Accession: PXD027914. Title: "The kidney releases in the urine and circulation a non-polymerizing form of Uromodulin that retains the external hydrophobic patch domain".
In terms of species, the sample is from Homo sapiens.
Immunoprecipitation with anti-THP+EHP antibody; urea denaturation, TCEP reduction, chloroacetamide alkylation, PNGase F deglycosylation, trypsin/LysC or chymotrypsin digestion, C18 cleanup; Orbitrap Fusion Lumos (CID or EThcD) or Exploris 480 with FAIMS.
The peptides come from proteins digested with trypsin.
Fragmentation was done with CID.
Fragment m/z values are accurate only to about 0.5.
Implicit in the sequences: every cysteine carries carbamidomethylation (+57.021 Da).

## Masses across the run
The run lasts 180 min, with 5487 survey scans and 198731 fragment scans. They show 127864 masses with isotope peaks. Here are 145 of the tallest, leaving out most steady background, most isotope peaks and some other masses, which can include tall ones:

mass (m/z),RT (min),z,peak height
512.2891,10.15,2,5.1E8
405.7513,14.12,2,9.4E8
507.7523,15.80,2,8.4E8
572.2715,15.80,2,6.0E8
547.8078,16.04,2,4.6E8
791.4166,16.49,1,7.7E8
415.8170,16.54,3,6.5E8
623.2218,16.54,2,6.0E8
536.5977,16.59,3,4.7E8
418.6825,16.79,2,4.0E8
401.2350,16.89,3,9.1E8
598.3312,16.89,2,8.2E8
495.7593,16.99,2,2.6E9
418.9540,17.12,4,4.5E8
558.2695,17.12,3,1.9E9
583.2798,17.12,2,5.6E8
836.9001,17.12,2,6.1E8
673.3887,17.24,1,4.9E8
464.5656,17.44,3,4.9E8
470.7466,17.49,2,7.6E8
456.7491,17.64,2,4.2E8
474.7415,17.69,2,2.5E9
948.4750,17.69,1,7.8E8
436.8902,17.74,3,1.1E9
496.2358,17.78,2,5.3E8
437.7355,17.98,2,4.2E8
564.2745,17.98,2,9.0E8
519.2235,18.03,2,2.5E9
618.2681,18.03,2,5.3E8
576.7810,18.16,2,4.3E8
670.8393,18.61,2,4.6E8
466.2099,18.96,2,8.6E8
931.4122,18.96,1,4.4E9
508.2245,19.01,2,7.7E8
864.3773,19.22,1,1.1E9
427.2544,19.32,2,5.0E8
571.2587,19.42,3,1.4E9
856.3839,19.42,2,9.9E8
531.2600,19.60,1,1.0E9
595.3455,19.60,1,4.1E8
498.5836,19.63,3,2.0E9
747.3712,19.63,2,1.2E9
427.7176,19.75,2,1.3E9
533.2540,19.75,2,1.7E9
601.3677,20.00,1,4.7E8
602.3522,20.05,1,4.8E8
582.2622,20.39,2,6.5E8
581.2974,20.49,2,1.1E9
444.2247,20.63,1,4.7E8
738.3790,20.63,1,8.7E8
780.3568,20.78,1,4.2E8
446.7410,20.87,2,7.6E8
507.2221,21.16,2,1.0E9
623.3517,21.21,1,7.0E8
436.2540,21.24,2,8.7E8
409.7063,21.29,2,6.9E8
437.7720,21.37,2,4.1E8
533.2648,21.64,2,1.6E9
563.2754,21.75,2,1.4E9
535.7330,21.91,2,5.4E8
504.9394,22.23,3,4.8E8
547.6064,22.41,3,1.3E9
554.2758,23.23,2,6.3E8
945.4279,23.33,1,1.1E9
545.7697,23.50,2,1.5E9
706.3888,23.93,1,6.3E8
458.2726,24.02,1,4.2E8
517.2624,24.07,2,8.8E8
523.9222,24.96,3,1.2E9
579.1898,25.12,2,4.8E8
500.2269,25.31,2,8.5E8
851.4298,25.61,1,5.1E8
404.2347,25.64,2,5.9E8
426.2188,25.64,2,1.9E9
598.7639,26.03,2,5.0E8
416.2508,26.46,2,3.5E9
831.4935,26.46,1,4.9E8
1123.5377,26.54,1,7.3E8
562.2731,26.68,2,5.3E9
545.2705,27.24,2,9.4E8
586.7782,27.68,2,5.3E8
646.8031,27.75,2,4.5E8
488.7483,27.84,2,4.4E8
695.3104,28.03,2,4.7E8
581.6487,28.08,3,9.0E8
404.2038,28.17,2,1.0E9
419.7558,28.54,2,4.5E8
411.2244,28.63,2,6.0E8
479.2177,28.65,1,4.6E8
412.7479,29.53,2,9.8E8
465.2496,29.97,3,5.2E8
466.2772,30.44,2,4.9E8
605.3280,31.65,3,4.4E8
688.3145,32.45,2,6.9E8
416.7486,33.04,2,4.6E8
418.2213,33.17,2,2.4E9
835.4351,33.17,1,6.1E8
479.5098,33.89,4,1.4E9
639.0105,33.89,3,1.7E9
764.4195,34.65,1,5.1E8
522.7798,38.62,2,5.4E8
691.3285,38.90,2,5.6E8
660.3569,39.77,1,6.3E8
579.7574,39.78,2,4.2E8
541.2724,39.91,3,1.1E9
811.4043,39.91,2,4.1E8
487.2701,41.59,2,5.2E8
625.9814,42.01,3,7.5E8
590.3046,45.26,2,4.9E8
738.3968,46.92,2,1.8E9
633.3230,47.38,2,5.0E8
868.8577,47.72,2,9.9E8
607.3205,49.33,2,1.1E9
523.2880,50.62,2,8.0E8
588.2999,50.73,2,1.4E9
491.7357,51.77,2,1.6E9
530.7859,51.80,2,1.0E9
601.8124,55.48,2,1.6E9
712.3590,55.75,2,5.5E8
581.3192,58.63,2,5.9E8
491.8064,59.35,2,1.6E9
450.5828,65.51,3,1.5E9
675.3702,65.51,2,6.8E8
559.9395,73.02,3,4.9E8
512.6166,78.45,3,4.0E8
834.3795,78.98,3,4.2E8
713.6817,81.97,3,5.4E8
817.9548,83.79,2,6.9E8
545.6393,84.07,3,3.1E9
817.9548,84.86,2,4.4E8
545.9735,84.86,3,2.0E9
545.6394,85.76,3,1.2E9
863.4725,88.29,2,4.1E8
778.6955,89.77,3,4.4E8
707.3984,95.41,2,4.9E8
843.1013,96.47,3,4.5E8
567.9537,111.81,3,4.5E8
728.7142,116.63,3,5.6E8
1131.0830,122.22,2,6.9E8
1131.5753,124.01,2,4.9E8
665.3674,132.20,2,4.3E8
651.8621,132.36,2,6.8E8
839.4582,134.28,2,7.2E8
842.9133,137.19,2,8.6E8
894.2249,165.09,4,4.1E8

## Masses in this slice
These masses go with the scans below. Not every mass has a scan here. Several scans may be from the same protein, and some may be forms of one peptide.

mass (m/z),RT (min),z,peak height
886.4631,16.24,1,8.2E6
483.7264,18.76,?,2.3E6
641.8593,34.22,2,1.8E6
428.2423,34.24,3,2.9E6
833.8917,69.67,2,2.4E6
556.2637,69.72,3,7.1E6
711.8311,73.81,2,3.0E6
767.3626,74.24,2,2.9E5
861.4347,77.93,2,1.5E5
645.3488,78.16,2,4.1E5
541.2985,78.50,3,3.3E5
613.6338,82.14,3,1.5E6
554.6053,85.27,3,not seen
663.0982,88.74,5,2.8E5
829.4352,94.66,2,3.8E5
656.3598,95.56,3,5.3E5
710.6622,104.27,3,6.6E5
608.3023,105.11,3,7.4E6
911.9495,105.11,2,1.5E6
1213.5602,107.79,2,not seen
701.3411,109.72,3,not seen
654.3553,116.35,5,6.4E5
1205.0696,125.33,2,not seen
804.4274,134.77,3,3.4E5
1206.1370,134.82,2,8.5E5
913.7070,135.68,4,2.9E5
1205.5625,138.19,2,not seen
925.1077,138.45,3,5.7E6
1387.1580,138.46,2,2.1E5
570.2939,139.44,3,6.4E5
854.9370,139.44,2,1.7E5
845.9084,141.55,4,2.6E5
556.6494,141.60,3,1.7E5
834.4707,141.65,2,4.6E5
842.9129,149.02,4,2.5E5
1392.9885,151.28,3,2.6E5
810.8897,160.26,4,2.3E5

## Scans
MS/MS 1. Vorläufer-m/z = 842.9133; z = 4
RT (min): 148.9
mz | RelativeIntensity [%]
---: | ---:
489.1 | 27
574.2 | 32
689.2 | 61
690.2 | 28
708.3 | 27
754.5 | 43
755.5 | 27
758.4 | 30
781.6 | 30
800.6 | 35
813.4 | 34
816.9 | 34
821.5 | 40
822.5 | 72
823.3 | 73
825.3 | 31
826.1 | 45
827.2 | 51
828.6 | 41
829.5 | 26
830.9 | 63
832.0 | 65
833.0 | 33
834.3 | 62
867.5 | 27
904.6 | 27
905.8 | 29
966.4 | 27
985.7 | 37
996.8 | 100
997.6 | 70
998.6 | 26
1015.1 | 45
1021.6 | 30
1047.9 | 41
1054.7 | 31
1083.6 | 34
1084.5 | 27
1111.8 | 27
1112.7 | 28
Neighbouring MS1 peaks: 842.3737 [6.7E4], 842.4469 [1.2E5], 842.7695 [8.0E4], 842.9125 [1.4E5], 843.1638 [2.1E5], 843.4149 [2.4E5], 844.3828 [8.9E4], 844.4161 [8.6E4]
What each peak is:
| m/z | ion |
|---|---|
| 830.9 | y13++ |
| 904.6 | y14++ +F |
| 996.8 | y16++ +PS |
| 1111.8 | y18++ +DD |
Matches: {"LNVFHWHLVDDPSFPYESFTFPELM(ox)RK at M+1": "45%", "LNVFHWHLVDDPSFP(ox)YESFTFPELMRK at M+1": "5%"}
The doubt is over which residue is modified.
Protein: Beta-hexosaminidase subunit alpha (HEXA, P06865), if the peptide is right

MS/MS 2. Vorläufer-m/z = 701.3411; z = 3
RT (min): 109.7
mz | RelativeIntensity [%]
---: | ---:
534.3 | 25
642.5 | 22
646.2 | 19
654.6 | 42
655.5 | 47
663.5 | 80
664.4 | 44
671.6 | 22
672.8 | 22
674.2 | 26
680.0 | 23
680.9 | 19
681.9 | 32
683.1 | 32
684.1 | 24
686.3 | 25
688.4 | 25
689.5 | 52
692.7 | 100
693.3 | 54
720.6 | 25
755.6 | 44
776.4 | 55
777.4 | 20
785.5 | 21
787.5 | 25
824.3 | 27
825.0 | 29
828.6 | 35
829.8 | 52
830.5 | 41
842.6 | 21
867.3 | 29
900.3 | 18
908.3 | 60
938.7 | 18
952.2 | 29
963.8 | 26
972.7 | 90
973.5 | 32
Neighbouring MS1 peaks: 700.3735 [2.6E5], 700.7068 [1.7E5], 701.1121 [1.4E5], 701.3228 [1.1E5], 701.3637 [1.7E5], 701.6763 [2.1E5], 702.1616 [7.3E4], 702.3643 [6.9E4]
What each peak is:
| m/z | ion |
|---|---|
| 534.3 | y4 |
| 663.5 | y5 +E |
| 776.4 | y6 +I |
| 681.9 | y11++ |
| 755.6 | y12++ +F |
| 908.3 | y15++ +GTF |
| 972.7 | y16++ +E |
| 720.6 | b13++ |
| 842.6 | b15++ +ED |
| 664.4 | y5 13C |
| 777.4 | y6 13C |
Matches: {"SAEGTFFIN(deam)KTEIEDFPR": "85%"}
Protein: Beta-hexosaminidase subunit alpha (HEXA, P06865)

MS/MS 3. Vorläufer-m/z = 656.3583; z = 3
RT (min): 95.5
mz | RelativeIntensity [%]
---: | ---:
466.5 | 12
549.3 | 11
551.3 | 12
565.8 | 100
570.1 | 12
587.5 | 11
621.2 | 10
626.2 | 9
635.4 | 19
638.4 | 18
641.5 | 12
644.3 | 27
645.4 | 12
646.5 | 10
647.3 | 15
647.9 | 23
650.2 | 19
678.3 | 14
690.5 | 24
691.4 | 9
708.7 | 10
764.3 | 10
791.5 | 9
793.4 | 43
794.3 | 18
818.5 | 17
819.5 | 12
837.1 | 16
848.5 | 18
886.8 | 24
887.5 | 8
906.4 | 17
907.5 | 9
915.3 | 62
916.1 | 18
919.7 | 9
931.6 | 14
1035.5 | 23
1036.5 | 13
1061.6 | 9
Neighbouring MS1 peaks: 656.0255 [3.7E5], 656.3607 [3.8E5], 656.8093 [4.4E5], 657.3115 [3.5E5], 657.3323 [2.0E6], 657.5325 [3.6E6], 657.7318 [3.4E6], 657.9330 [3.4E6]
What each peak is:
| m/z | ion |
|---|---|
| 690.5 | y6 |
| 818.5 | y7 +Q |
| 931.6 | y8 +L |
| 466.5 | y8++ |
| 587.5 | y10++ +IE |
| 708.7 | y12++ +LE |
| 837.1 | y14++ +QE |
| 886.8 | y15++ +V |
| 915.3 | y16++ +G |
| 551.3 | b5 |
| 793.4 | b7 +LE |
| 906.4 | b8 +I |
| 1035.5 | b9 +E |
| 565.8 | b10-H2O++ |
| 650.2 | parent-H2O+++ |
| 691.4 | y6 13C |
| 794.3 | b7 13C |
| 819.5 | y7 13C |
| 907.5 | b8 13C |
| 1036.5 | b9 13C |
Matches: {"HGVQELEIELQSQLSKK at M+1": "90%"}
Protein: Keratin, type I cytoskeletal 9 (KRT9, P35527) (or a close relative), a common contaminant

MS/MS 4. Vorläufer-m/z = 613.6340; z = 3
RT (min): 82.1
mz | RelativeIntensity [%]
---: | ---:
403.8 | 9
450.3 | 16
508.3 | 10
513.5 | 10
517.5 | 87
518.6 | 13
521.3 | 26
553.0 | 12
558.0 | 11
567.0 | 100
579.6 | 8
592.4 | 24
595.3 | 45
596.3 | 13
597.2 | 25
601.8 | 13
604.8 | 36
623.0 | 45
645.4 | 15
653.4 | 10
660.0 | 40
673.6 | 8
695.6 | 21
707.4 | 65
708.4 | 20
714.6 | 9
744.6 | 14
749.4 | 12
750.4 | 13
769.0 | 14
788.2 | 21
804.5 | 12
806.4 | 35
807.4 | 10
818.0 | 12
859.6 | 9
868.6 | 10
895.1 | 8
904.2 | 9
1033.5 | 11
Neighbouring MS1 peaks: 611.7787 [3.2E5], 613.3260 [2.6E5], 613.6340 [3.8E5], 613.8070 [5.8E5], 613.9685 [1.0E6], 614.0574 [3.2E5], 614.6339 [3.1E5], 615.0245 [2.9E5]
What each peak is:
| m/z | ion |
|---|---|
| 450.3 | y4 |
| 521.3 | y5 +A |
| 592.4 | y6 +A |
| 707.4 | y7 +D |
| 806.4 | y8 +V |
| 403.8 | y8++ |
| 623.0 | y13++ |
| 595.3 | b4 |
| 1033.5 | b9 |
| 517.5 | b9++ |
| 567.0 | b10++ +V |
| 660.0 | b12++ +DA |
| 695.6 | b13++ +A |
| 769.0 | b14++ +M(ox) |
| 804.5 | b15++ +A |
| 508.3 | b9-H2O++ |
| 558.0 | b10-H2O++ |
| 596.3 | b4 13C |
| 708.4 | y7 13C |
| 807.4 | y8 13C |
Matches: {"RDWHGVPGQVDAAM(ox)AGR": "90%"}
Protein: Vitronectin (VTN, P04004)

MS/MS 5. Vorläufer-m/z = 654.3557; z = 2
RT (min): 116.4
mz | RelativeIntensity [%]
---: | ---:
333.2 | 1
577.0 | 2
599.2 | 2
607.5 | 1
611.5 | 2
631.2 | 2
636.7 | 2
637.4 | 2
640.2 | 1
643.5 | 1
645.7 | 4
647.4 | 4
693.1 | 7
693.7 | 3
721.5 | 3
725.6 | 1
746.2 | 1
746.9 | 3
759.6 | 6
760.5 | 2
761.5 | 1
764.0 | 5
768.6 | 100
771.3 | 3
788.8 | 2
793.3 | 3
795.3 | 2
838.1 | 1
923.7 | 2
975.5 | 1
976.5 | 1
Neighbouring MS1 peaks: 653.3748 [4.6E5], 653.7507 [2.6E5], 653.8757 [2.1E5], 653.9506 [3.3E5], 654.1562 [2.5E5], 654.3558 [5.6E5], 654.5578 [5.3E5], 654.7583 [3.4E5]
What each peak is: no assignments
Matches: not identified

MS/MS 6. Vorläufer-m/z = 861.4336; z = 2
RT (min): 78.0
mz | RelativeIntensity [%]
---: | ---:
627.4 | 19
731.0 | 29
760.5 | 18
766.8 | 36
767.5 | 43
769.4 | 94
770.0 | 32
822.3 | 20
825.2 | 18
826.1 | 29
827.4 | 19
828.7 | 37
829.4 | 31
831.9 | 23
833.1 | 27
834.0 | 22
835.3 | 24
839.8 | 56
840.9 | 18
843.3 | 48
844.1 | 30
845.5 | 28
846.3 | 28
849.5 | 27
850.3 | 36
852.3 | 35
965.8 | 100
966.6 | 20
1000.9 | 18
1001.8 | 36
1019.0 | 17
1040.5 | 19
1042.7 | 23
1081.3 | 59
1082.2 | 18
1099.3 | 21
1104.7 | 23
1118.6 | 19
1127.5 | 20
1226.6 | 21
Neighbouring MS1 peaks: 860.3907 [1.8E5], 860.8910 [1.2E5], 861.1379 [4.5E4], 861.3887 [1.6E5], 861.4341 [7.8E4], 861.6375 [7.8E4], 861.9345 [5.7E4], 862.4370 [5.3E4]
What each peak is:
| m/z | ion |
|---|---|
| 1040.5 | y9 |
| 1127.5 | y10 +S |
| 1226.6 | y11 +V |
| 769.4 | y14++ +PTI |
| 826.1 | y15++ +I |
| 852.3 | parent-H2O++ |
Matches: {"AIPTIVSDGN(deam)TTFQEK": "40%", "AIPTIVSDGNTTFQ(deam)EK": "20%"}
The doubt is over which residue is modified.
Protein: Sodium/glucose cotransporter 1 (SLC5A1, P13866), if the peptide is right

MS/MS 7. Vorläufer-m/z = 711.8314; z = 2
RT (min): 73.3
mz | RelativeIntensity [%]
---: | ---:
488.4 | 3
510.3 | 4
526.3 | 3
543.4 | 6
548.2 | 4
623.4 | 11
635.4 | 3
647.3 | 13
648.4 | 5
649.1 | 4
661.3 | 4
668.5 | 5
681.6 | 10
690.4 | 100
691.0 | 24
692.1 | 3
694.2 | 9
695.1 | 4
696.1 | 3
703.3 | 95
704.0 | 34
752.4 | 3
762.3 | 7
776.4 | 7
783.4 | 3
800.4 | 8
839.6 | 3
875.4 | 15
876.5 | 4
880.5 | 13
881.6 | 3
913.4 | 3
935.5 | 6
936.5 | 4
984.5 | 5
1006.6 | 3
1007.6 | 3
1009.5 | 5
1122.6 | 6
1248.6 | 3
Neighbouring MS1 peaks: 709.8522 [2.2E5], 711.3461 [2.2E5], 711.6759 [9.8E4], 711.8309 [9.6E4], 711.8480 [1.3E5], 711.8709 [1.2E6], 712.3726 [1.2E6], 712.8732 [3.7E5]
What each peak is:
| m/z | ion |
|---|---|
| 647.3 | y5 |
| 762.3 | y6 +D |
| 875.4 | y7 +L |
| 548.2 | b5 |
| 661.3 | b6 +L |
| 776.4 | b7 +D |
| 1248.6 | b11 |
| 703.3 | parent-H2O++ |
| 648.4 | y5 13C |
| 876.5 | y7 13C |
Matches: {"FEDGVLDPDYPR": "90%"}
Protein: Vitronectin (VTN, P04004)

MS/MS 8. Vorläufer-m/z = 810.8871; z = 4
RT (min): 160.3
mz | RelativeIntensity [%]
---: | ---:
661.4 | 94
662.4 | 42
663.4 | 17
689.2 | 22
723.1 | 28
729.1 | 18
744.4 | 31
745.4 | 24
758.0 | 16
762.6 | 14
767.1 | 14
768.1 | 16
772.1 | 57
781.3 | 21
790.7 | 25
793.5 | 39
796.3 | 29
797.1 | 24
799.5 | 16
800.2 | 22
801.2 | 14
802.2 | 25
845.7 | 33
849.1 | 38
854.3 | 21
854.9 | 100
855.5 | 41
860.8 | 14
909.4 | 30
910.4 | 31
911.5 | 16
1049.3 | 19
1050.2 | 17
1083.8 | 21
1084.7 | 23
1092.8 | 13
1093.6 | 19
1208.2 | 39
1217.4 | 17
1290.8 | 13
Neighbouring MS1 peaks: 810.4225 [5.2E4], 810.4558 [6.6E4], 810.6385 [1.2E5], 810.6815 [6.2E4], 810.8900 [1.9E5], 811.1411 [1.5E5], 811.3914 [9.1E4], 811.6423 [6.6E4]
What each peak is:
| m/z | ion |
|---|---|
| 661.4 | y5 |
| 909.4 | y7 +TF |
| 767.1 | y12++ |
| 854.9 | b14++ |
| 1217.4 | b20++ |
| 1290.8 | b21++ +F |
| 1208.2 | b20-H2O++ |
| 781.3 | b13++ or b6-NH3 |
| 662.4 | y5 13C |
Matches: {"LN(deam)VFHWHLVDDPSFPYESFTFPELM(ox)R": "55%", "LNVFHWHLVDDPSFPYESFTFPELM(ox)R at M+1": "5%"}
Either deamidation, or the instrument picked a heavier isotope.
Protein: Beta-hexosaminidase subunit alpha (HEXA, P06865), if the peptide is right

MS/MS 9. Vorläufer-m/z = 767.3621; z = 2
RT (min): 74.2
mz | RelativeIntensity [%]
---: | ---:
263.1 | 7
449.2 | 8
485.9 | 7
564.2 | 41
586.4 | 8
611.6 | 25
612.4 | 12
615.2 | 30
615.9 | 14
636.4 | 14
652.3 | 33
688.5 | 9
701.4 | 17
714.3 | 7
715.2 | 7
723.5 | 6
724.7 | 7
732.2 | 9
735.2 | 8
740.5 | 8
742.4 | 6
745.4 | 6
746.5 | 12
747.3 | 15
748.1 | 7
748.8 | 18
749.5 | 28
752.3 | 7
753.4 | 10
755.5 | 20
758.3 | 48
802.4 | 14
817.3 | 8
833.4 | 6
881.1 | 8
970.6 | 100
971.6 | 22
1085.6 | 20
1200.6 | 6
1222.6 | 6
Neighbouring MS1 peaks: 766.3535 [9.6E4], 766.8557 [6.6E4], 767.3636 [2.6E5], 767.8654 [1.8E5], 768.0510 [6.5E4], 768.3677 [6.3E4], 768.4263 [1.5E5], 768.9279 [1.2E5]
What each peak is:
| m/z | ion |
|---|---|
| 586.4 | y5 |
| 701.4 | y6 +D |
| 802.4 | y7 +T |
| 970.6 | y9 +PA |
| 485.9 | y9++ |
| 1085.6 | y10 +D |
| 1200.6 | y11 +D |
| 636.4 | y12++ +A |
| 263.1 | b2 +FD |
| 449.2 | b4 +AD |
| 564.2 | b5 +D |
| 732.2 | b7 +PA |
| 833.4 | b8 +T |
| 714.3 | b7-H2O |
| 758.3 | parent-H2O++ |
| 971.6 | y9 13C |
Matches: {"FDADDPATDNALLR": "99%"}
Protein: Cadherin-13 (CDH13, P55290)

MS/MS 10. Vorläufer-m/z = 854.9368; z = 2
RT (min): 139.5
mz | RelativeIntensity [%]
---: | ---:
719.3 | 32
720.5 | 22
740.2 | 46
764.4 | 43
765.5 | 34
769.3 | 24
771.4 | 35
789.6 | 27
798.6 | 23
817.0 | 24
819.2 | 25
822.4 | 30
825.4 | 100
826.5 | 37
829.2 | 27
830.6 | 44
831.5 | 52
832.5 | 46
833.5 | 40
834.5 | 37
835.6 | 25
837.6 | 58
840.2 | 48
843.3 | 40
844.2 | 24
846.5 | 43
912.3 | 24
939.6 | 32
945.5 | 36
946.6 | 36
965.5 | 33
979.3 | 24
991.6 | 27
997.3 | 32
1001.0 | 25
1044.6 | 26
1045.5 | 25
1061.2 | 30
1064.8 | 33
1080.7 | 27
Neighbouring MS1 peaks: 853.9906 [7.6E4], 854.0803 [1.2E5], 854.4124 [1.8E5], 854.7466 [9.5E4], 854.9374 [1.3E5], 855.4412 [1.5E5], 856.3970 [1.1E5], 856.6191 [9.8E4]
What each peak is:
| m/z | ion |
|---|---|
| 719.3 | y6 |
| 945.5 | y8 +LL |
| 1044.6 | y9 +V |
| 764.4 | b7 |
Matches: {"GDHELLVLLEDWGGR": "90%"}
Protein: Angiopoietin-related protein 6 (ANGPTL6, Q8NI99)

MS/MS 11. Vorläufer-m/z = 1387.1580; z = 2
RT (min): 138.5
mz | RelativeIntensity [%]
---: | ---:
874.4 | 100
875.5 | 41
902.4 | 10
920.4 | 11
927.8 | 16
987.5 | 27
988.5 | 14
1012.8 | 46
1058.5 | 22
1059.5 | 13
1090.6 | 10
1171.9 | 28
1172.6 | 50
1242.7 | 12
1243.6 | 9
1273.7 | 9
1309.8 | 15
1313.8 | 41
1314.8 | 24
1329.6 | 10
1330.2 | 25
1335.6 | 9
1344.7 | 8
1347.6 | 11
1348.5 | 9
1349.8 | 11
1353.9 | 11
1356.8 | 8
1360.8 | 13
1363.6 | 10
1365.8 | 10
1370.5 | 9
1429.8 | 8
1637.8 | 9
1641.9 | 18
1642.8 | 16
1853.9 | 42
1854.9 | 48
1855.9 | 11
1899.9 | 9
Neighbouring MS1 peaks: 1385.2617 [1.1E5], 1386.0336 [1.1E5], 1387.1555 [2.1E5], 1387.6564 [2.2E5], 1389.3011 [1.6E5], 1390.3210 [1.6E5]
What each peak is:
| m/z | ion |
|---|---|
| 874.4 | y8 |
| 987.5 | y9 +L |
| 1058.5 | y10 +A |
| 1242.7 | y12 +AL |
| 1313.8 | y13 +A |
| 1642.8 | y16 +N(deam)VD |
| 1854.9 | y18 +PD |
| 1012.8 | y20++ +GI |
| 1172.6 | y23++ +GFD |
| 1273.7 | y25++ +SD |
| 1330.2 | y26++ +I |
| 1899.9 | b19 |
| 902.4 | b9-NH3 |
| 875.5 | y8 13C |
| 988.5 | y9 13C |
| 1059.5 | y10 13C |
| 1243.6 | y12 13C |
| 1314.8 | y13 13C |
| 1855.9 | y18 13C |
Matches: {"NISDGFDGIPDN(deam)VDAALALPAHSYSGR": "25%", "N(deam)ISDGFDGIPDNVDAALALPAHSYSGR": "5%"}
The doubt is over which residue is modified.
Protein: Vitronectin (VTN, P04004), if the peptide is right

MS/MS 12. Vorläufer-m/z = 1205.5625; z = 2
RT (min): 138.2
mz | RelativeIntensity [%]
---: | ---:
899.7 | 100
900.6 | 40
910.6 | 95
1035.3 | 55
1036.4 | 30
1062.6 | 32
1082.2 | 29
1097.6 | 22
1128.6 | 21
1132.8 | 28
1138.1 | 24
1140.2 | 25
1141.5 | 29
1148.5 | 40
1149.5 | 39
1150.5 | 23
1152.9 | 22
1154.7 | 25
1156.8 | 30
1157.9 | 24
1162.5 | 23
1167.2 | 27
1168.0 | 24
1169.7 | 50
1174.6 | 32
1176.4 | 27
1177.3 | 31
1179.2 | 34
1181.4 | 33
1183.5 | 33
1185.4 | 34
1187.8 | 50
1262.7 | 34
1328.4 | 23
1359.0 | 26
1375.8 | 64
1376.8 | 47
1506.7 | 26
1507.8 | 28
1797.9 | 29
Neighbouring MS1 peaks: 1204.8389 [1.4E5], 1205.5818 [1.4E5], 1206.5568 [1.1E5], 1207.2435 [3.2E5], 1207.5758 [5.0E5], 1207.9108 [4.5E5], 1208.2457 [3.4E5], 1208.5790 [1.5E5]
What each peak is:
| m/z | ion |
|---|---|
| 1148.5 | y10 |
| 1062.6 | b10 |
| 1262.7 | b12 +SL |
| 1375.8 | b13 +I |
| 1506.7 | b14 +M |
| 1035.3 | y9 or b20++ |
| 1376.8 | b13 13C |
| 1507.8 | b14 13C |
Matches: {"STGKPTLYN(deam)VSLIMSDTASTCY": "70%"}

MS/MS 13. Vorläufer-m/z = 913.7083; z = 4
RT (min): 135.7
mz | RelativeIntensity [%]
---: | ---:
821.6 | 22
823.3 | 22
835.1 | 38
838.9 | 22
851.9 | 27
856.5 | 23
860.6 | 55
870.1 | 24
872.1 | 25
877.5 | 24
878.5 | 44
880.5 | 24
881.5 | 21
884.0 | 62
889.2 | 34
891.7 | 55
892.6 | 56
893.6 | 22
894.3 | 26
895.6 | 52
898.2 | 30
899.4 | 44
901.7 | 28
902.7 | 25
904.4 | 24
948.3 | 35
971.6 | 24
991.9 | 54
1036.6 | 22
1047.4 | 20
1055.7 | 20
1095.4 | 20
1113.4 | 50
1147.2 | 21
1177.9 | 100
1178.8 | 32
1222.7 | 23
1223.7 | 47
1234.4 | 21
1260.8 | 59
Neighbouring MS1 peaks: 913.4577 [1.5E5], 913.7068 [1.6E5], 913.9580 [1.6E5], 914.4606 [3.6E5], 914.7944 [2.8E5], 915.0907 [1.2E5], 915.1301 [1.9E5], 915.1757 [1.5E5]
What each peak is: no assignments
Matches: unidentified

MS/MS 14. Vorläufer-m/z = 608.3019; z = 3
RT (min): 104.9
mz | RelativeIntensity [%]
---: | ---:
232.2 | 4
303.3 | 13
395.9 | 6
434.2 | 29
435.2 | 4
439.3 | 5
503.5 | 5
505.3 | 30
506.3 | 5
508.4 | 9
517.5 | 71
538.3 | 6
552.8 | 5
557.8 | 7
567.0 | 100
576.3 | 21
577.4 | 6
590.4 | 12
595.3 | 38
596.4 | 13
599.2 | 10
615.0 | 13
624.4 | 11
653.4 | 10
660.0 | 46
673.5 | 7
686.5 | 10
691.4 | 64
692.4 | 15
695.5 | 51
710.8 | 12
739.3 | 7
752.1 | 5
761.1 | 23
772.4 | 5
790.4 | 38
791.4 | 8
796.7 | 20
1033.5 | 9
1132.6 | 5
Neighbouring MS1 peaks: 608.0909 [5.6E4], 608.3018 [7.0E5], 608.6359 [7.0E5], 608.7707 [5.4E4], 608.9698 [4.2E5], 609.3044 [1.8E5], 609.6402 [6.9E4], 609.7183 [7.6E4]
Against scan 4, the neutral mass is about 16.00 Da lighter. Recurring here: scan 4's b4, b9, b9++, b10++, b12++ and b13++. Shifted by that mass, divided by the ion's charge: scan 4's b14++ to 761.1, b15++ to 796.7, y4 to 434.2, y5 to 505.3, y6 to 576.3.
What each peak is:
| m/z | ion |
|---|---|
| 232.2 | y2 +GR |
| 303.3 | y3 +A |
| 434.2 | y4 +M |
| 505.3 | y5 +A |
| 576.3 | y6 +A |
| 691.4 | y7 +D |
| 790.4 | y8 +V |
| 395.9 | y8++ |
| 615.0 | y13++ |
| 595.3 | b4 |
| 1033.5 | b9 |
| 517.5 | b9++ |
| 1132.6 | b10 +V |
| 567.0 | b10++ |
| 624.4 | b11++ +D |
| 660.0 | b12++ +A |
| 695.5 | b13++ +A |
| 761.1 | b14++ +M |
| 796.7 | b15++ +A |
| 772.4 | y8-H2O |
| 508.4 | b9-H2O++ |
| 557.8 | b10-H2O++ |
| 686.5 | b13-H2O++ |
| 752.1 | b14-H2O++ |
| 435.2 | y4 13C |
| 506.3 | y5 13C |
| 596.4 | b4 13C |
| 692.4 | y7 13C |
| 791.4 | y8 13C |
Matches: {"RDWHGVPGQVDAAMAGR": "90%"}
Protein: Vitronectin (VTN, P04004)

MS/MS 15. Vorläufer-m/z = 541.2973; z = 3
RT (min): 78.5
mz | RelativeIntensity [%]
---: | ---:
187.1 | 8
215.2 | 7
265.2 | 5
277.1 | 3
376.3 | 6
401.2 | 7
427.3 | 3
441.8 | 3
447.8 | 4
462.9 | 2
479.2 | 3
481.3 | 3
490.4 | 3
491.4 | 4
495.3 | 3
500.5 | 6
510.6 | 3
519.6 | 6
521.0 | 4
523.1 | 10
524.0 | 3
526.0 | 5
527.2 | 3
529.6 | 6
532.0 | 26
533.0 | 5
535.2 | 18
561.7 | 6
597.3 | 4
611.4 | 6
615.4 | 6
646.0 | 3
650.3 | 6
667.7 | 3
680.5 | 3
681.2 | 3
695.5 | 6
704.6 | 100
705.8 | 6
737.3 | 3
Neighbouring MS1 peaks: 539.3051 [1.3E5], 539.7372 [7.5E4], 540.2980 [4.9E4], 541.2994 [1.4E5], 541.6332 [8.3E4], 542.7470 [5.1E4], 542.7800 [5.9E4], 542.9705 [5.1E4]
What each peak is:
| m/z | ion |
|---|---|
| 500.5 | y4 |
| 615.4 | y5 +D |
| 704.6 | y12++ |
| 215.2 | b2 +TL |
| 187.1 | a2 |
| 535.2 | parent-H2O+++ |
Matches: {"TLGEKIDSYDVIIR": "99%"}
Protein: Type 2 lactosamine alpha-2,3-sialyltransferase (ST3GAL6, Q9Y274)

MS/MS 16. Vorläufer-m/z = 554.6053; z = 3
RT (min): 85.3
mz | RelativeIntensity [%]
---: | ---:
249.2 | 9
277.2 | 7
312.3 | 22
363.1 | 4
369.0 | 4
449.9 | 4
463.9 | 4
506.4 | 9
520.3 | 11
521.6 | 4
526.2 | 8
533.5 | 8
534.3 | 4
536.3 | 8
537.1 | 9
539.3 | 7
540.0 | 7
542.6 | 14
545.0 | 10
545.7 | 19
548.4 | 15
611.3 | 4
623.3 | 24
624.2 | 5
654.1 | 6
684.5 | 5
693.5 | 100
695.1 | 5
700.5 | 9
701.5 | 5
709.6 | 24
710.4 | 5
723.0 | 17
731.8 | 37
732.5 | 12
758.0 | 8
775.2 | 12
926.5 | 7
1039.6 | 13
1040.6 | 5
What each peak is:
| m/z | ion |
|---|---|
| 363.1 | y3 +GMR |
| 526.2 | y4 +Y |
| 623.3 | y5 +P |
| 312.3 | y5++ |
| 693.5 | y12++ |
| 775.2 | y13++ +Y |
| 277.2 | b2 +LY |
| 536.3 | b5 +GSD |
| 926.5 | b8 +KFD |
| 463.9 | b8++ |
| 1039.6 | b9 +L |
| 520.3 | b9++ |
| 684.5 | y12-H2O++ |
| 249.2 | a2 |
| 624.2 | y5 13C |
| 1040.6 | b9 13C |
Matches: {"LYGSDKFDLPYGMR": "99%"}
Protein: Type 2 lactosamine alpha-2,3-sialyltransferase (ST3GAL6, Q9Y274)

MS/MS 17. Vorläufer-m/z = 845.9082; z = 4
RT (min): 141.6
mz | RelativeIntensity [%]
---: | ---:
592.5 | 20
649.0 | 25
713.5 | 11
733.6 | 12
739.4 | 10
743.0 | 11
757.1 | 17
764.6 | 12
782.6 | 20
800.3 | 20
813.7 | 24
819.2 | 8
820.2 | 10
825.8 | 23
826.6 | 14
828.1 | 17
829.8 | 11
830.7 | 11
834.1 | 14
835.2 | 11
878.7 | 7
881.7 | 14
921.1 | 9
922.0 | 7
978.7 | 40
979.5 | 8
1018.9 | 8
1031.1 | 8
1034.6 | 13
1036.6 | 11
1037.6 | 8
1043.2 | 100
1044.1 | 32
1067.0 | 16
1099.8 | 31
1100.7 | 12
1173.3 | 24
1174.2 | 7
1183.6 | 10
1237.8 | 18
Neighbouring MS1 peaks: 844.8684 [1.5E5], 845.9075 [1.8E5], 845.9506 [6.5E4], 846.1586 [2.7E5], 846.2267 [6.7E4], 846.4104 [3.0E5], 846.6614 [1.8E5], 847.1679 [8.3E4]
What each peak is:
| m/z | ion |
|---|---|
| 757.1 | y13++ |
| 813.7 | y14++ +I |
| 921.1 | y16++ +QS |
| 978.7 | y17++ +D |
| 1043.2 | y18++ +E |
| 1099.8 | y19++ +I |
| 733.6 | y19+++ |
| 1173.3 | y20++ +F |
| 782.6 | y20+++ |
| 1237.8 | y21++ +E |
| 881.7 | y23+++ +PA |
| 739.4 | b6 |
| 1036.6 | b9 +PAE |
| 1183.6 | b10 +F |
| 592.5 | b10++ |
| 649.0 | b11++ +I |
| 713.5 | b12++ +E |
| 878.7 | b15++ +DQS |
| 1037.6 | b9 13C |
Matches: {"VFHINQPAEFIEDQSILNLTFSDCKGN(deam)DK": "40%", "VFHINQPAEFIEDQSILN(deam)LTFSDCKGNDK": "35%", "VFHINQPAEFIEDQ(deam)SILNLTFSDCKGNDK": "5%"}
The doubt is over which residue is modified.
Protein: Cadherin-13 (CDH13, P55290), if the peptide is right

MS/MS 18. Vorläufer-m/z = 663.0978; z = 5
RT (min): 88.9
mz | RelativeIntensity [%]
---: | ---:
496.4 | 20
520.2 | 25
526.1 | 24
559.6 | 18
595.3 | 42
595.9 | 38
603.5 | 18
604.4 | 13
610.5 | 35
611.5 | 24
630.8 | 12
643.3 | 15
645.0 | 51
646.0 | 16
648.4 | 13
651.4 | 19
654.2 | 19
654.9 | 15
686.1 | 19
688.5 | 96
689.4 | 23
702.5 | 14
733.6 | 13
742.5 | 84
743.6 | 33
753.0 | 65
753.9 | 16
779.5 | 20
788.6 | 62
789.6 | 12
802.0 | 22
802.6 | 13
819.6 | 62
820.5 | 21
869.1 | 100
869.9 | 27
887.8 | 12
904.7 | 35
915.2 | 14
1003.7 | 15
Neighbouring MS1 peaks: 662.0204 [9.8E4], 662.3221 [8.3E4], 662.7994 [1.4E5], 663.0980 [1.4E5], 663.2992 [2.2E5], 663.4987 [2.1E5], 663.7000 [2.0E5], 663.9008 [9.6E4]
What each peak is:
| m/z | ion |
|---|---|
| 595.3 | y10++ |
| 645.0 | y11++ +V |
| 688.5 | y12++ +S |
| 753.0 | y13++ +E |
| 788.6 | y14++ +A |
| 915.2 | y17++ +PGV |
| 610.5 | y17+++ |
| 742.5 | b13++ |
| 819.6 | b15++ +PG |
| 869.1 | b16++ +V |
| 904.7 | b17++ +A |
| 1003.7 | b19-H2O++ |
| 686.1 | b12++ or y19+++ |
Matches: {"TPEDTAEDTCHLIPGVAESVATCHFN(deam)HSSK": "65%"}
Protein: Lipoprotein lipase (LPL, P06858), if the peptide is right

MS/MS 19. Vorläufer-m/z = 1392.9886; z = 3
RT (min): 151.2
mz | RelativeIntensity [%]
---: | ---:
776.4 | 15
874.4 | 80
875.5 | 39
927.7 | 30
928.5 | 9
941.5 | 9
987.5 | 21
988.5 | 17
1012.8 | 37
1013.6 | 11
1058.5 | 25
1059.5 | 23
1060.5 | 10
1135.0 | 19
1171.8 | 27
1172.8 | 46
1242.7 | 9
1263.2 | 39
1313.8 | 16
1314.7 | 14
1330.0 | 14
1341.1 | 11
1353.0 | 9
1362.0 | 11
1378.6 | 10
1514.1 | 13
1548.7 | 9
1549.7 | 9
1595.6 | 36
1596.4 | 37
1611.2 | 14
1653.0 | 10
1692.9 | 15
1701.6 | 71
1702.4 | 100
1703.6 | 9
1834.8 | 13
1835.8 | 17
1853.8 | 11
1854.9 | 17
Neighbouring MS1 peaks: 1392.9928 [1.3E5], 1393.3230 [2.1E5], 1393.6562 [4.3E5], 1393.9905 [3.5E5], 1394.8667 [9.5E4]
What each peak is:
| m/z | ion |
|---|---|
| 874.4 | y8 |
| 987.5 | y9 +L |
| 1058.5 | y10 +A |
| 1171.8 | y11 +L |
| 1242.7 | y12 +A |
| 1313.8 | y13 +A |
| 1854.9 | y18 |
| 1012.8 | y20++ +GI |
| 1172.8 | y23++ +GFD |
| 1514.1 | y29++ |
| 1653.0 | y31++ +DY |
| 1701.6 | y32++ +P |
| 776.4 | b7 |
| 1135.0 | y22-H2O++ or y32+++ |
| 1595.6 | y30++ or b30++ |
| 875.5 | y8 13C |
| 1314.7 | y13 13C |
Matches: {"FEDGVLDPDYPRNISDGFDGIPDN(deam)VDAALALPAHSYSGR": "65%", "FEDGVLDPDYPRN(deam)ISDGFDGIPDNVDAALALPAHSYSGR": "15%"}
The doubt is over which residue is modified.
Protein: Vitronectin (VTN, P04004), if the peptide is right

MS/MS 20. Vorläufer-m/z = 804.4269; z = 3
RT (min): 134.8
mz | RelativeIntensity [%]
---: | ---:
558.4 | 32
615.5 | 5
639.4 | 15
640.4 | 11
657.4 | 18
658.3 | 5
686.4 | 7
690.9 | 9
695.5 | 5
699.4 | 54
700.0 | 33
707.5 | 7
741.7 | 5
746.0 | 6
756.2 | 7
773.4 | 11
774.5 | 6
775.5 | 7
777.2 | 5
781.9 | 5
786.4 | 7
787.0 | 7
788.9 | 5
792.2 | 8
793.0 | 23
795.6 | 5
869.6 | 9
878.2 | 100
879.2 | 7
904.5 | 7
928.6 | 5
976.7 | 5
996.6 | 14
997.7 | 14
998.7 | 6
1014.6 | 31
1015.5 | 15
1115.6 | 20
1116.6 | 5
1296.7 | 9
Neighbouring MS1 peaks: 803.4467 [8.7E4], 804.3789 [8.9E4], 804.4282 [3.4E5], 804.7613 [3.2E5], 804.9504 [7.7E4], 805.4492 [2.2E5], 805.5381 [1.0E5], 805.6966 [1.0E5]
What each peak is:
| m/z | ion |
|---|---|
| 686.4 | y6 |
| 773.4 | y7 +S |
| 904.5 | y8 +M |
| 1115.6 | y10 +PN |
| 558.4 | y10++ |
| 615.5 | y11++ +N |
| 699.4 | y13++ +PA |
| 878.2 | y16++ +PFI |
| 928.6 | y17++ +T |
| 657.4 | b7 |
| 1014.6 | b10 +PFI |
| 1296.7 | b13 +PAN |
| 639.4 | b7-H2O |
| 996.6 | b10-H2O |
| 658.3 | b7 13C |
| 774.5 | y7 13C |
| 1015.5 | b10 13C |
| 1116.6 | y10 13C |
Matches: {"AVASLNTPFIPANPNMSPLESIK": "90%"}
Protein: Bifunctional epoxide hydrolase 2 (EPHX2, P34913)

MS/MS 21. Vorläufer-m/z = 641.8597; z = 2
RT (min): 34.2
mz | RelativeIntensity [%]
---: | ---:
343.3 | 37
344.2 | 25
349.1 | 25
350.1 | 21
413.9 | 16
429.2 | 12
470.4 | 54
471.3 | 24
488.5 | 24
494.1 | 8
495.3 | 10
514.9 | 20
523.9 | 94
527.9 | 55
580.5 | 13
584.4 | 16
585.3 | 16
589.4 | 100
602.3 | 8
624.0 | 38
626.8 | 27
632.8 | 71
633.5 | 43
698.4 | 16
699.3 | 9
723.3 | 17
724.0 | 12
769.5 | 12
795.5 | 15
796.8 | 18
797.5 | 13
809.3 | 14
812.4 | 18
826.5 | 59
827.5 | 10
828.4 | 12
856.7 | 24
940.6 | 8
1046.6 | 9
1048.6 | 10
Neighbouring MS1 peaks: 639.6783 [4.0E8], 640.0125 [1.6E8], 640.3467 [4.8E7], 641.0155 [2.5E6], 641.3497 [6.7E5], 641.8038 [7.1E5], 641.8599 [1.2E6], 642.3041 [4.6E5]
What each peak is:
| m/z | ion |
|---|---|
| 343.3 | y3 +PAR |
| 471.3 | y4 +K |
| 584.4 | y5 +L |
| 698.4 | y6 +N |
| 769.5 | y7 +A |
| 826.5 | y8 +G |
| 413.9 | y8++ |
| 470.4 | y9++ +I |
| 527.9 | y10++ +D |
| 344.2 | b3 +LDD |
| 585.3 | b6 +IGA |
| 812.4 | b8 +NL |
| 940.6 | b9 +K |
| 795.5 | b8-NH3 |
| 429.2 | a4 |
| 632.8 | parent-H2O++ |
| 827.5 | y8 13C |
Matches: {"LDDIGANLKPAR": "99%"}
Protein: Bifunctional epoxide hydrolase 2 (EPHX2, P34913)

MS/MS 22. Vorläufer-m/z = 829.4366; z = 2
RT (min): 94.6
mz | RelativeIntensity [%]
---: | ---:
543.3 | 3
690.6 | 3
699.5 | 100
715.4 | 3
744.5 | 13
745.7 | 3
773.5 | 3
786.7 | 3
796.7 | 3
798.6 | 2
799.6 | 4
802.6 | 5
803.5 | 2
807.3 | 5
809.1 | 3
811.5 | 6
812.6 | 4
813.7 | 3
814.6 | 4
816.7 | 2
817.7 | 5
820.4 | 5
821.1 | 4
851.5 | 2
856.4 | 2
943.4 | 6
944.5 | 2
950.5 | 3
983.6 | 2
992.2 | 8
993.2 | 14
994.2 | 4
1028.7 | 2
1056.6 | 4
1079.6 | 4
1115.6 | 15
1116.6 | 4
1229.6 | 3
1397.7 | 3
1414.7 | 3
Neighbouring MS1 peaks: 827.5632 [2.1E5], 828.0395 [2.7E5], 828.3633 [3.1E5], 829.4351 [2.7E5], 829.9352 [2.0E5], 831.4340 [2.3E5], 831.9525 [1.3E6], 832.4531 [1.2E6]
What each peak is:
| m/z | ion |
|---|---|
| 773.5 | y7 |
| 1115.6 | y10 +PNM |
| 1229.6 | y11 +N |
| 1397.7 | y13 +PA |
| 699.5 | y13++ |
| 543.3 | b5 |
| 1116.6 | y10 13C |
Matches: {"FIPANPNMSPLESIK": "35%"}
Protein: Bifunctional epoxide hydrolase 2 (EPHX2, P34913), if the peptide is right

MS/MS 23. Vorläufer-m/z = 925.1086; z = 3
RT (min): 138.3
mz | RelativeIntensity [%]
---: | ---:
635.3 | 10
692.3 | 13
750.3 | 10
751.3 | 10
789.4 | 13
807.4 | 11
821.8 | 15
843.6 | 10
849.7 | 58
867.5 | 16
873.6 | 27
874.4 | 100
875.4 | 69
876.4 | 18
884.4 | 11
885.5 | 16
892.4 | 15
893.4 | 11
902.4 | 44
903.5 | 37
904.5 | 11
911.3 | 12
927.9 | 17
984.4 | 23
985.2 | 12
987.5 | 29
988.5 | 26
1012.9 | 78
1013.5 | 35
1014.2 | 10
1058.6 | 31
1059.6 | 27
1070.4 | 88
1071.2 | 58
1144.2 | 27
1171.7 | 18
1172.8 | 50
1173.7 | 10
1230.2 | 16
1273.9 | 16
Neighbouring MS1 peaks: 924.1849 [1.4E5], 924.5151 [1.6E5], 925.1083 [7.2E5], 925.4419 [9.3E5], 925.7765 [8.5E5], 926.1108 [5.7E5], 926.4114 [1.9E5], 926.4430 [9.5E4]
What each peak is:
| m/z | ion |
|---|---|
| 874.4 | y8 |
| 987.5 | y9 +L |
| 1058.6 | y10 +A |
| 1171.7 | y11 +L |
| 927.9 | y18++ |
| 984.4 | y19++ +I |
| 1012.9 | y20++ +G |
| 1070.4 | y21++ +D |
| 1144.2 | y22++ +F |
| 1172.8 | y23++ +G |
| 1230.2 | y24++ +D |
| 1273.9 | y25++ +S |
| 789.4 | b8-NH3 |
| 902.4 | b9-NH3 |
| 849.7 | y25+++ or b17-H2O++ |
| 875.4 | y8 13C |
Matches: {"NISDGFDGIPDN(deam)VDAALALPAHSYSGR": "75%"}
Protein: Vitronectin (VTN, P04004), if the peptide is right

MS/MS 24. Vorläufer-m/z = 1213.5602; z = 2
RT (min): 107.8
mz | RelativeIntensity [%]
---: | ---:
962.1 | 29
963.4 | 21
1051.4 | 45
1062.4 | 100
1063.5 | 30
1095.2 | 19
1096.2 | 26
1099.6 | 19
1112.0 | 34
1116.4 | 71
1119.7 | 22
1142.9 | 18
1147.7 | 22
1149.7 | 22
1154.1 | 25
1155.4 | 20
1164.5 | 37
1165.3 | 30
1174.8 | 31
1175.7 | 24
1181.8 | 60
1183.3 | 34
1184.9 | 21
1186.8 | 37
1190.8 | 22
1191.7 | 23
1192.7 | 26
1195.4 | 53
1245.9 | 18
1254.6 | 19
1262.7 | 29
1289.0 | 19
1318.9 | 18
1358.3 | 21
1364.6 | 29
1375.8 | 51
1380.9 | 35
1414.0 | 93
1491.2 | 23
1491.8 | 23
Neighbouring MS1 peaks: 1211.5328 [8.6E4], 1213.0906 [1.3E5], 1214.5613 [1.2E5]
What each peak is:
| m/z | ion |
|---|---|
| 1051.4 | y9 |
| 1164.5 | y10 +I |
| 1364.6 | y12 +SL |
| 1119.7 | y20++ |
| 963.4 | b9 |
| 1062.4 | b10 +V |
| 1149.7 | b11 +S |
| 1262.7 | b12 +L |
| 1375.8 | b13 +I |
| 1063.5 | b10 13C |
| 1165.3 | y10 13C |
Matches: {"STGKPTLYN(deam)VSLIM(ox)SDTASTCY": "75%"}

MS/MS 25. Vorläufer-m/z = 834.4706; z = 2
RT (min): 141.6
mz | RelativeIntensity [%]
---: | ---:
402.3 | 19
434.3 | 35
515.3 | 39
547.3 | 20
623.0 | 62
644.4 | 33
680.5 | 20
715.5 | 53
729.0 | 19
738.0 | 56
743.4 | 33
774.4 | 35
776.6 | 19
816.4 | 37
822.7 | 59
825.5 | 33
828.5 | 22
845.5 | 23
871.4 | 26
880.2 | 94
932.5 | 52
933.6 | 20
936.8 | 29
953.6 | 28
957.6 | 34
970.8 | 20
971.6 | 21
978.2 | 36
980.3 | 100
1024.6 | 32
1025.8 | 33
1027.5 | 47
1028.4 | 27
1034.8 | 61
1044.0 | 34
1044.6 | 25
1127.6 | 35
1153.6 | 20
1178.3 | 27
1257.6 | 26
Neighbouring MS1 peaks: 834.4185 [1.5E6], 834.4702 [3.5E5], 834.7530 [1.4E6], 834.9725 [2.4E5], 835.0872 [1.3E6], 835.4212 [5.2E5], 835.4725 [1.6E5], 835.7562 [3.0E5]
What each peak is:
| m/z | ion |
|---|---|
| 402.3 | y3 +VQR |
| 515.3 | y4 +L |
| 644.4 | y5 +E |
| 715.5 | y6 +A |
| 828.5 | y7 +L |
| 957.6 | y8 +E |
| 1127.6 | y10 +GL |
| 953.6 | b9 |
| 1024.6 | b10 +A |
| 1153.6 | b11 +E |
| 825.5 | parent-H2O++ |
Matches: {"IAQDLGLELAELVQR": "99%"}
Protein: Protocadherin alpha-11 (PCDHA11, Q9Y5I1) (or a close relative)

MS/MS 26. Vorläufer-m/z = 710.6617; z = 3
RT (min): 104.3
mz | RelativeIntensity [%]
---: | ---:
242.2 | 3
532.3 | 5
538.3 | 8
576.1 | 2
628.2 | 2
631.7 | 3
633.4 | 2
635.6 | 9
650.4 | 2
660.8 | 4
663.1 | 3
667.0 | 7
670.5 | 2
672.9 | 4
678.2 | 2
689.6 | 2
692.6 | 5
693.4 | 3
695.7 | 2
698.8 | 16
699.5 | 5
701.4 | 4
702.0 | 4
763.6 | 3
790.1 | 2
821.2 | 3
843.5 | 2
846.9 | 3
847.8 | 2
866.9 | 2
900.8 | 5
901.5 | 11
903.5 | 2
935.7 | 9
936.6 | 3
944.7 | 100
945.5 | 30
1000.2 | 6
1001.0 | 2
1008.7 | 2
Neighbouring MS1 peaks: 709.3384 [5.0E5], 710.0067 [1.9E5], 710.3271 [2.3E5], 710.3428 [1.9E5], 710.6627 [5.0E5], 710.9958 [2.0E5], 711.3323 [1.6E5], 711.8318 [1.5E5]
What each peak is:
| m/z | ion |
|---|---|
| 532.3 | y4 |
| 763.6 | y12++ |
| 821.2 | y13++ +D |
| 900.8 | y14++ +C |
| 944.7 | y15++ +S |
| 242.2 | b2 +LQ |
| 935.7 | y15-H2O++ |
Matches: {"LQSCDLFDEFDNIPCKK at M+1": "99%"}
Protein: Type 2 lactosamine alpha-2,3-sialyltransferase (ST3GAL6, Q9Y274)

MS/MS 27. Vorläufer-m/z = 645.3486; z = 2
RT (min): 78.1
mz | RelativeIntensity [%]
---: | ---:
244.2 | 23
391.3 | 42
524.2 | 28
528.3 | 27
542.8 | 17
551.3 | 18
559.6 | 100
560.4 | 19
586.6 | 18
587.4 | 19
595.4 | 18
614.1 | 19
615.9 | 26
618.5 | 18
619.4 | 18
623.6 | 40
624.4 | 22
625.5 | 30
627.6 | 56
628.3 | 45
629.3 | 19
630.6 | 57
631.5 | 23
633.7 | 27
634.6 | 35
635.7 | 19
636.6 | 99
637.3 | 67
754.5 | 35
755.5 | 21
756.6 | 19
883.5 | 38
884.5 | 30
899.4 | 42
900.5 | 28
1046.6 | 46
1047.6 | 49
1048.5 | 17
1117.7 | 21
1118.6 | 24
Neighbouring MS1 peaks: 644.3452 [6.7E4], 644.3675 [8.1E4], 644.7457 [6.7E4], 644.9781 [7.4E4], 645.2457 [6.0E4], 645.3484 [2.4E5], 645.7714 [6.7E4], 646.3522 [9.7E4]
What each peak is:
| m/z | ion |
|---|---|
| 391.3 | y3 +FPK |
| 528.3 | y4 +H |
| 754.5 | y6 +LL |
| 883.5 | y7 +E |
| 1046.6 | y8 +Y |
| 1117.7 | y9 +A |
| 559.6 | y9++ |
| 899.4 | b8 |
| 244.2 | y2 or b3 |
| 636.6 | parent-H2O++ |
| 637.3 | parent-NH3++ |
| 755.5 | y6 13C |
| 900.5 | b8 13C |
Matches: {"TAAYELLHFPK": "99%"}
Protein: Type 2 lactosamine alpha-2,3-sialyltransferase (ST3GAL6, Q9Y274)

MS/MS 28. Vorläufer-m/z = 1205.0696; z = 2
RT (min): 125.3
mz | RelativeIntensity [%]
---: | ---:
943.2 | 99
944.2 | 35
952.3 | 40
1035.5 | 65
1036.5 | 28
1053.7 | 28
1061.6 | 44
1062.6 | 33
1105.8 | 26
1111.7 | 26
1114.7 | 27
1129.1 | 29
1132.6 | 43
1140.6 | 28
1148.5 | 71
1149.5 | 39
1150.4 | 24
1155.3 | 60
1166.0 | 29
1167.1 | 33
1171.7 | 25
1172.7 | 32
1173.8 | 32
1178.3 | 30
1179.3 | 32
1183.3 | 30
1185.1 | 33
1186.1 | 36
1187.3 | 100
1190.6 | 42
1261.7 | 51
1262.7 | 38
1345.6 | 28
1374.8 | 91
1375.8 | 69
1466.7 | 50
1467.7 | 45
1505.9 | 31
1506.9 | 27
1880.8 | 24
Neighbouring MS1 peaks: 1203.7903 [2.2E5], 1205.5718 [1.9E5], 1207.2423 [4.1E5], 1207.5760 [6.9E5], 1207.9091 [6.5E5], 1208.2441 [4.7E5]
What each peak is:
| m/z | ion |
|---|---|
| 1035.5 | y9 |
| 1148.5 | y10 +I |
| 1061.6 | b10 |
| 1374.8 | b13 +SLI |
| 1505.9 | b14 +M |
| 1114.7 | b21++ |
| 1105.8 | b21-H2O++ |
| 1261.7 | b12 or y11 |
| 1036.5 | y9 13C |
| 1062.6 | b10 13C |
| 1149.5 | y10 13C |
| 1375.8 | b13 13C |
| 1506.9 | b14 13C |
Matches: {"STGKPTLYNVSLIMSDTASTCY": "90%"}

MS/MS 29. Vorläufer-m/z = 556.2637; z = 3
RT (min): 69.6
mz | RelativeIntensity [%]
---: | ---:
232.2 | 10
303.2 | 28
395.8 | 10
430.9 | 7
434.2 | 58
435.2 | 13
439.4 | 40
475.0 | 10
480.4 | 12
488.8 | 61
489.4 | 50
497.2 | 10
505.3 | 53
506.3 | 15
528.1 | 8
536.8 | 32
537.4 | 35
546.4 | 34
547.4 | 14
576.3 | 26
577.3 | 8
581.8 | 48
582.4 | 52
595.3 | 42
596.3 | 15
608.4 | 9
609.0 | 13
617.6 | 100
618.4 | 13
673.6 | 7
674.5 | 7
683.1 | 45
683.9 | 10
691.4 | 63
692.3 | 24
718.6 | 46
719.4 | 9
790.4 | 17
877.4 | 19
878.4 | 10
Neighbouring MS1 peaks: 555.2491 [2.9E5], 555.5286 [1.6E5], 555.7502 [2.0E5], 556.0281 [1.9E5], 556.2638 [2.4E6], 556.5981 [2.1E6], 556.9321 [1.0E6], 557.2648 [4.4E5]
Against scan 14, the neutral mass is about 156.11 Da lighter. The peaks in common include scan 14's y2, y3, y4, y5, y6, y7, y8 and y8++. Shifted by that mass, divided by the ion's charge: that scan's b9 to 877.4 (b8 here), b9++ to 439.4 (b8++ here), b11++ to 546.4 (b10++ here), b12++ to 581.8 (b11++ here), b13++ to 617.6 (b12++ here).
What each peak is:
| m/z | ion |
|---|---|
| 232.2 | y2 +GR |
| 303.2 | y3 +A |
| 434.2 | y4 +M |
| 505.3 | y5 +A |
| 576.3 | y6 +A |
| 691.4 | y7 +D |
| 790.4 | y8 +V |
| 395.8 | y8++ |
| 536.8 | y11++ +PGQ |
| 595.3 | b5 |
| 877.4 | b8 +PGQ |
| 439.4 | b8++ |
| 546.4 | b10++ +VD |
| 581.8 | b11++ +A |
| 617.6 | b12++ +A |
| 683.1 | b13++ +M |
| 718.6 | b14++ +A |
| 608.4 | b12-H2O++ |
| 435.2 | y4 13C |
| 506.3 | y5 13C |
| 577.3 | y6 13C |
| 596.3 | b5 13C |
| 878.4 | b8 13C |
Matches: {"DWHGVPGQVDAAMAGR": "99%"}
Protein: Vitronectin (VTN, P04004)

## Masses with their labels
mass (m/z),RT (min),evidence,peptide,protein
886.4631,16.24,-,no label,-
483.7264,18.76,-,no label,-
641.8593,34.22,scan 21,LDDIGANLKPAR,EPHX2
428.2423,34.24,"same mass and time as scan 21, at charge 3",LDDIGANLKPAR,EPHX2
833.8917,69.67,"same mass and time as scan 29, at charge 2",DWHGVPGQVDAAMAGR,VTN
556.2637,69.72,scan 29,DWHGVPGQVDAAMAGR,VTN
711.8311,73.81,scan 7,FEDGVLDPDYPR,VTN
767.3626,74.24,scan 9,FDADDPATDNALLR,CDH13
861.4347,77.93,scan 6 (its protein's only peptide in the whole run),AIPTIVSDGN(deam)TTFQEK (only a guess),"SLC5A1, if the peptide is right (rests on one peptide)"
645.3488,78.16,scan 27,TAAYELLHFPK,ST3GAL6
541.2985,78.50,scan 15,TLGEKIDSYDVIIR,ST3GAL6
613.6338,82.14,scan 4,RDWHGVPGQVDAAM(ox)AGR,VTN
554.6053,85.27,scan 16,LYGSDKFDLPYGMR,ST3GAL6
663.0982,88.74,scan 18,TPEDTAEDTCHLIPGVAESVATCHFN(deam)HSSK (uncertain),"LPL, if the peptide is right"
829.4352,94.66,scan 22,FIPANPNMSPLESIK (only a guess),"EPHX2, if the peptide is right"
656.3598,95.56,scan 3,HGVQELEIELQSQLSKK at M+1,"KRT9 (or a close relative), a contaminant"
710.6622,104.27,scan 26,LQSCDLFDEFDNIPCKK at M+1,ST3GAL6
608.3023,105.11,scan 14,RDWHGVPGQVDAAMAGR,VTN
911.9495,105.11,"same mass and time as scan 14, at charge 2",RDWHGVPGQVDAAMAGR,VTN
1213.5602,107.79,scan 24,STGKPTLYN(deam)VSLIM(ox)SDTASTCY (uncertain),-
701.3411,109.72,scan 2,SAEGTFFIN(deam)KTEIEDFPR,HEXA
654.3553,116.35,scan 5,no label,-
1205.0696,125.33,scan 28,STGKPTLYNVSLIMSDTASTCY,-
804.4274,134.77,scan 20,AVASLNTPFIPANPNMSPLESIK,EPHX2
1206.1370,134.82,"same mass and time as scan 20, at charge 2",AVASLNTPFIPANPNMSPLESIK,EPHX2
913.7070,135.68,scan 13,no label,-
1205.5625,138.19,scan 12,STGKPTLYN(deam)VSLIMSDTASTCY (uncertain),-
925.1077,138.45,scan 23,NISDGFDGIPDN(deam)VDAALALPAHSYSGR (uncertain),"VTN, if the peptide is right"
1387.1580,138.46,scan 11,NISDGFDGIPDN(deam)VDAALALPAHSYSGR (only a guess),"VTN, if the peptide is right"
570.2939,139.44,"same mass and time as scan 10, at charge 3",GDHELLVLLEDWGGR,ANGPTL6
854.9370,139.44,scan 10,GDHELLVLLEDWGGR,ANGPTL6
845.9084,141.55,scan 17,VFHINQPAEFIEDQSILNLTFSDCKGN(deam)DK (only a guess),"CDH13, if the peptide is right"
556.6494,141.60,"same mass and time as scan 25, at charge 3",IAQDLGLELAELVQR,PCDHA11 (or a close relative)
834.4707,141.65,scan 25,IAQDLGLELAELVQR,PCDHA11 (or a close relative)
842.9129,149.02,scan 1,LNVFHWHLVDDPSFPYESFTFPELM(ox)RK at M+1 (only a guess),"HEXA, if the peptide is right"
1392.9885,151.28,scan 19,FEDGVLDPDYPRNISDGFDGIPDN(deam)VDAALALPAHSYSGR (uncertain),"VTN, if the peptide is right"
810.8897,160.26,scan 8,LN(deam)VFHWHLVDDPSFPYESFTFPELM(ox)R (uncertain),"HEXA, if the peptide is right"

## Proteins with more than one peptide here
- Scans 4, 7, 14 and 29: 3 peptides of Vitronectin (VTN, P04004). These scans cover residues 230-241 and 337-353 of its 478 residues. Scans 11, 19 and 23 may belong here too.
- Scans 15, 16, 26 and 27: 4 peptides of Type 2 lactosamine alpha-2,3-sialyltransferase (ST3GAL6, Q9Y274). These scans cover residues 75-88, 101-117, 131-144 and 236-246 of its 331 residues.
- Scans 20 and 21: 2 peptides of Bifunctional epoxide hydrolase 2 (EPHX2, P34913). These scans cover residues 183-194 and 354-376 of its 555 residues. Scan 22 may belong here too.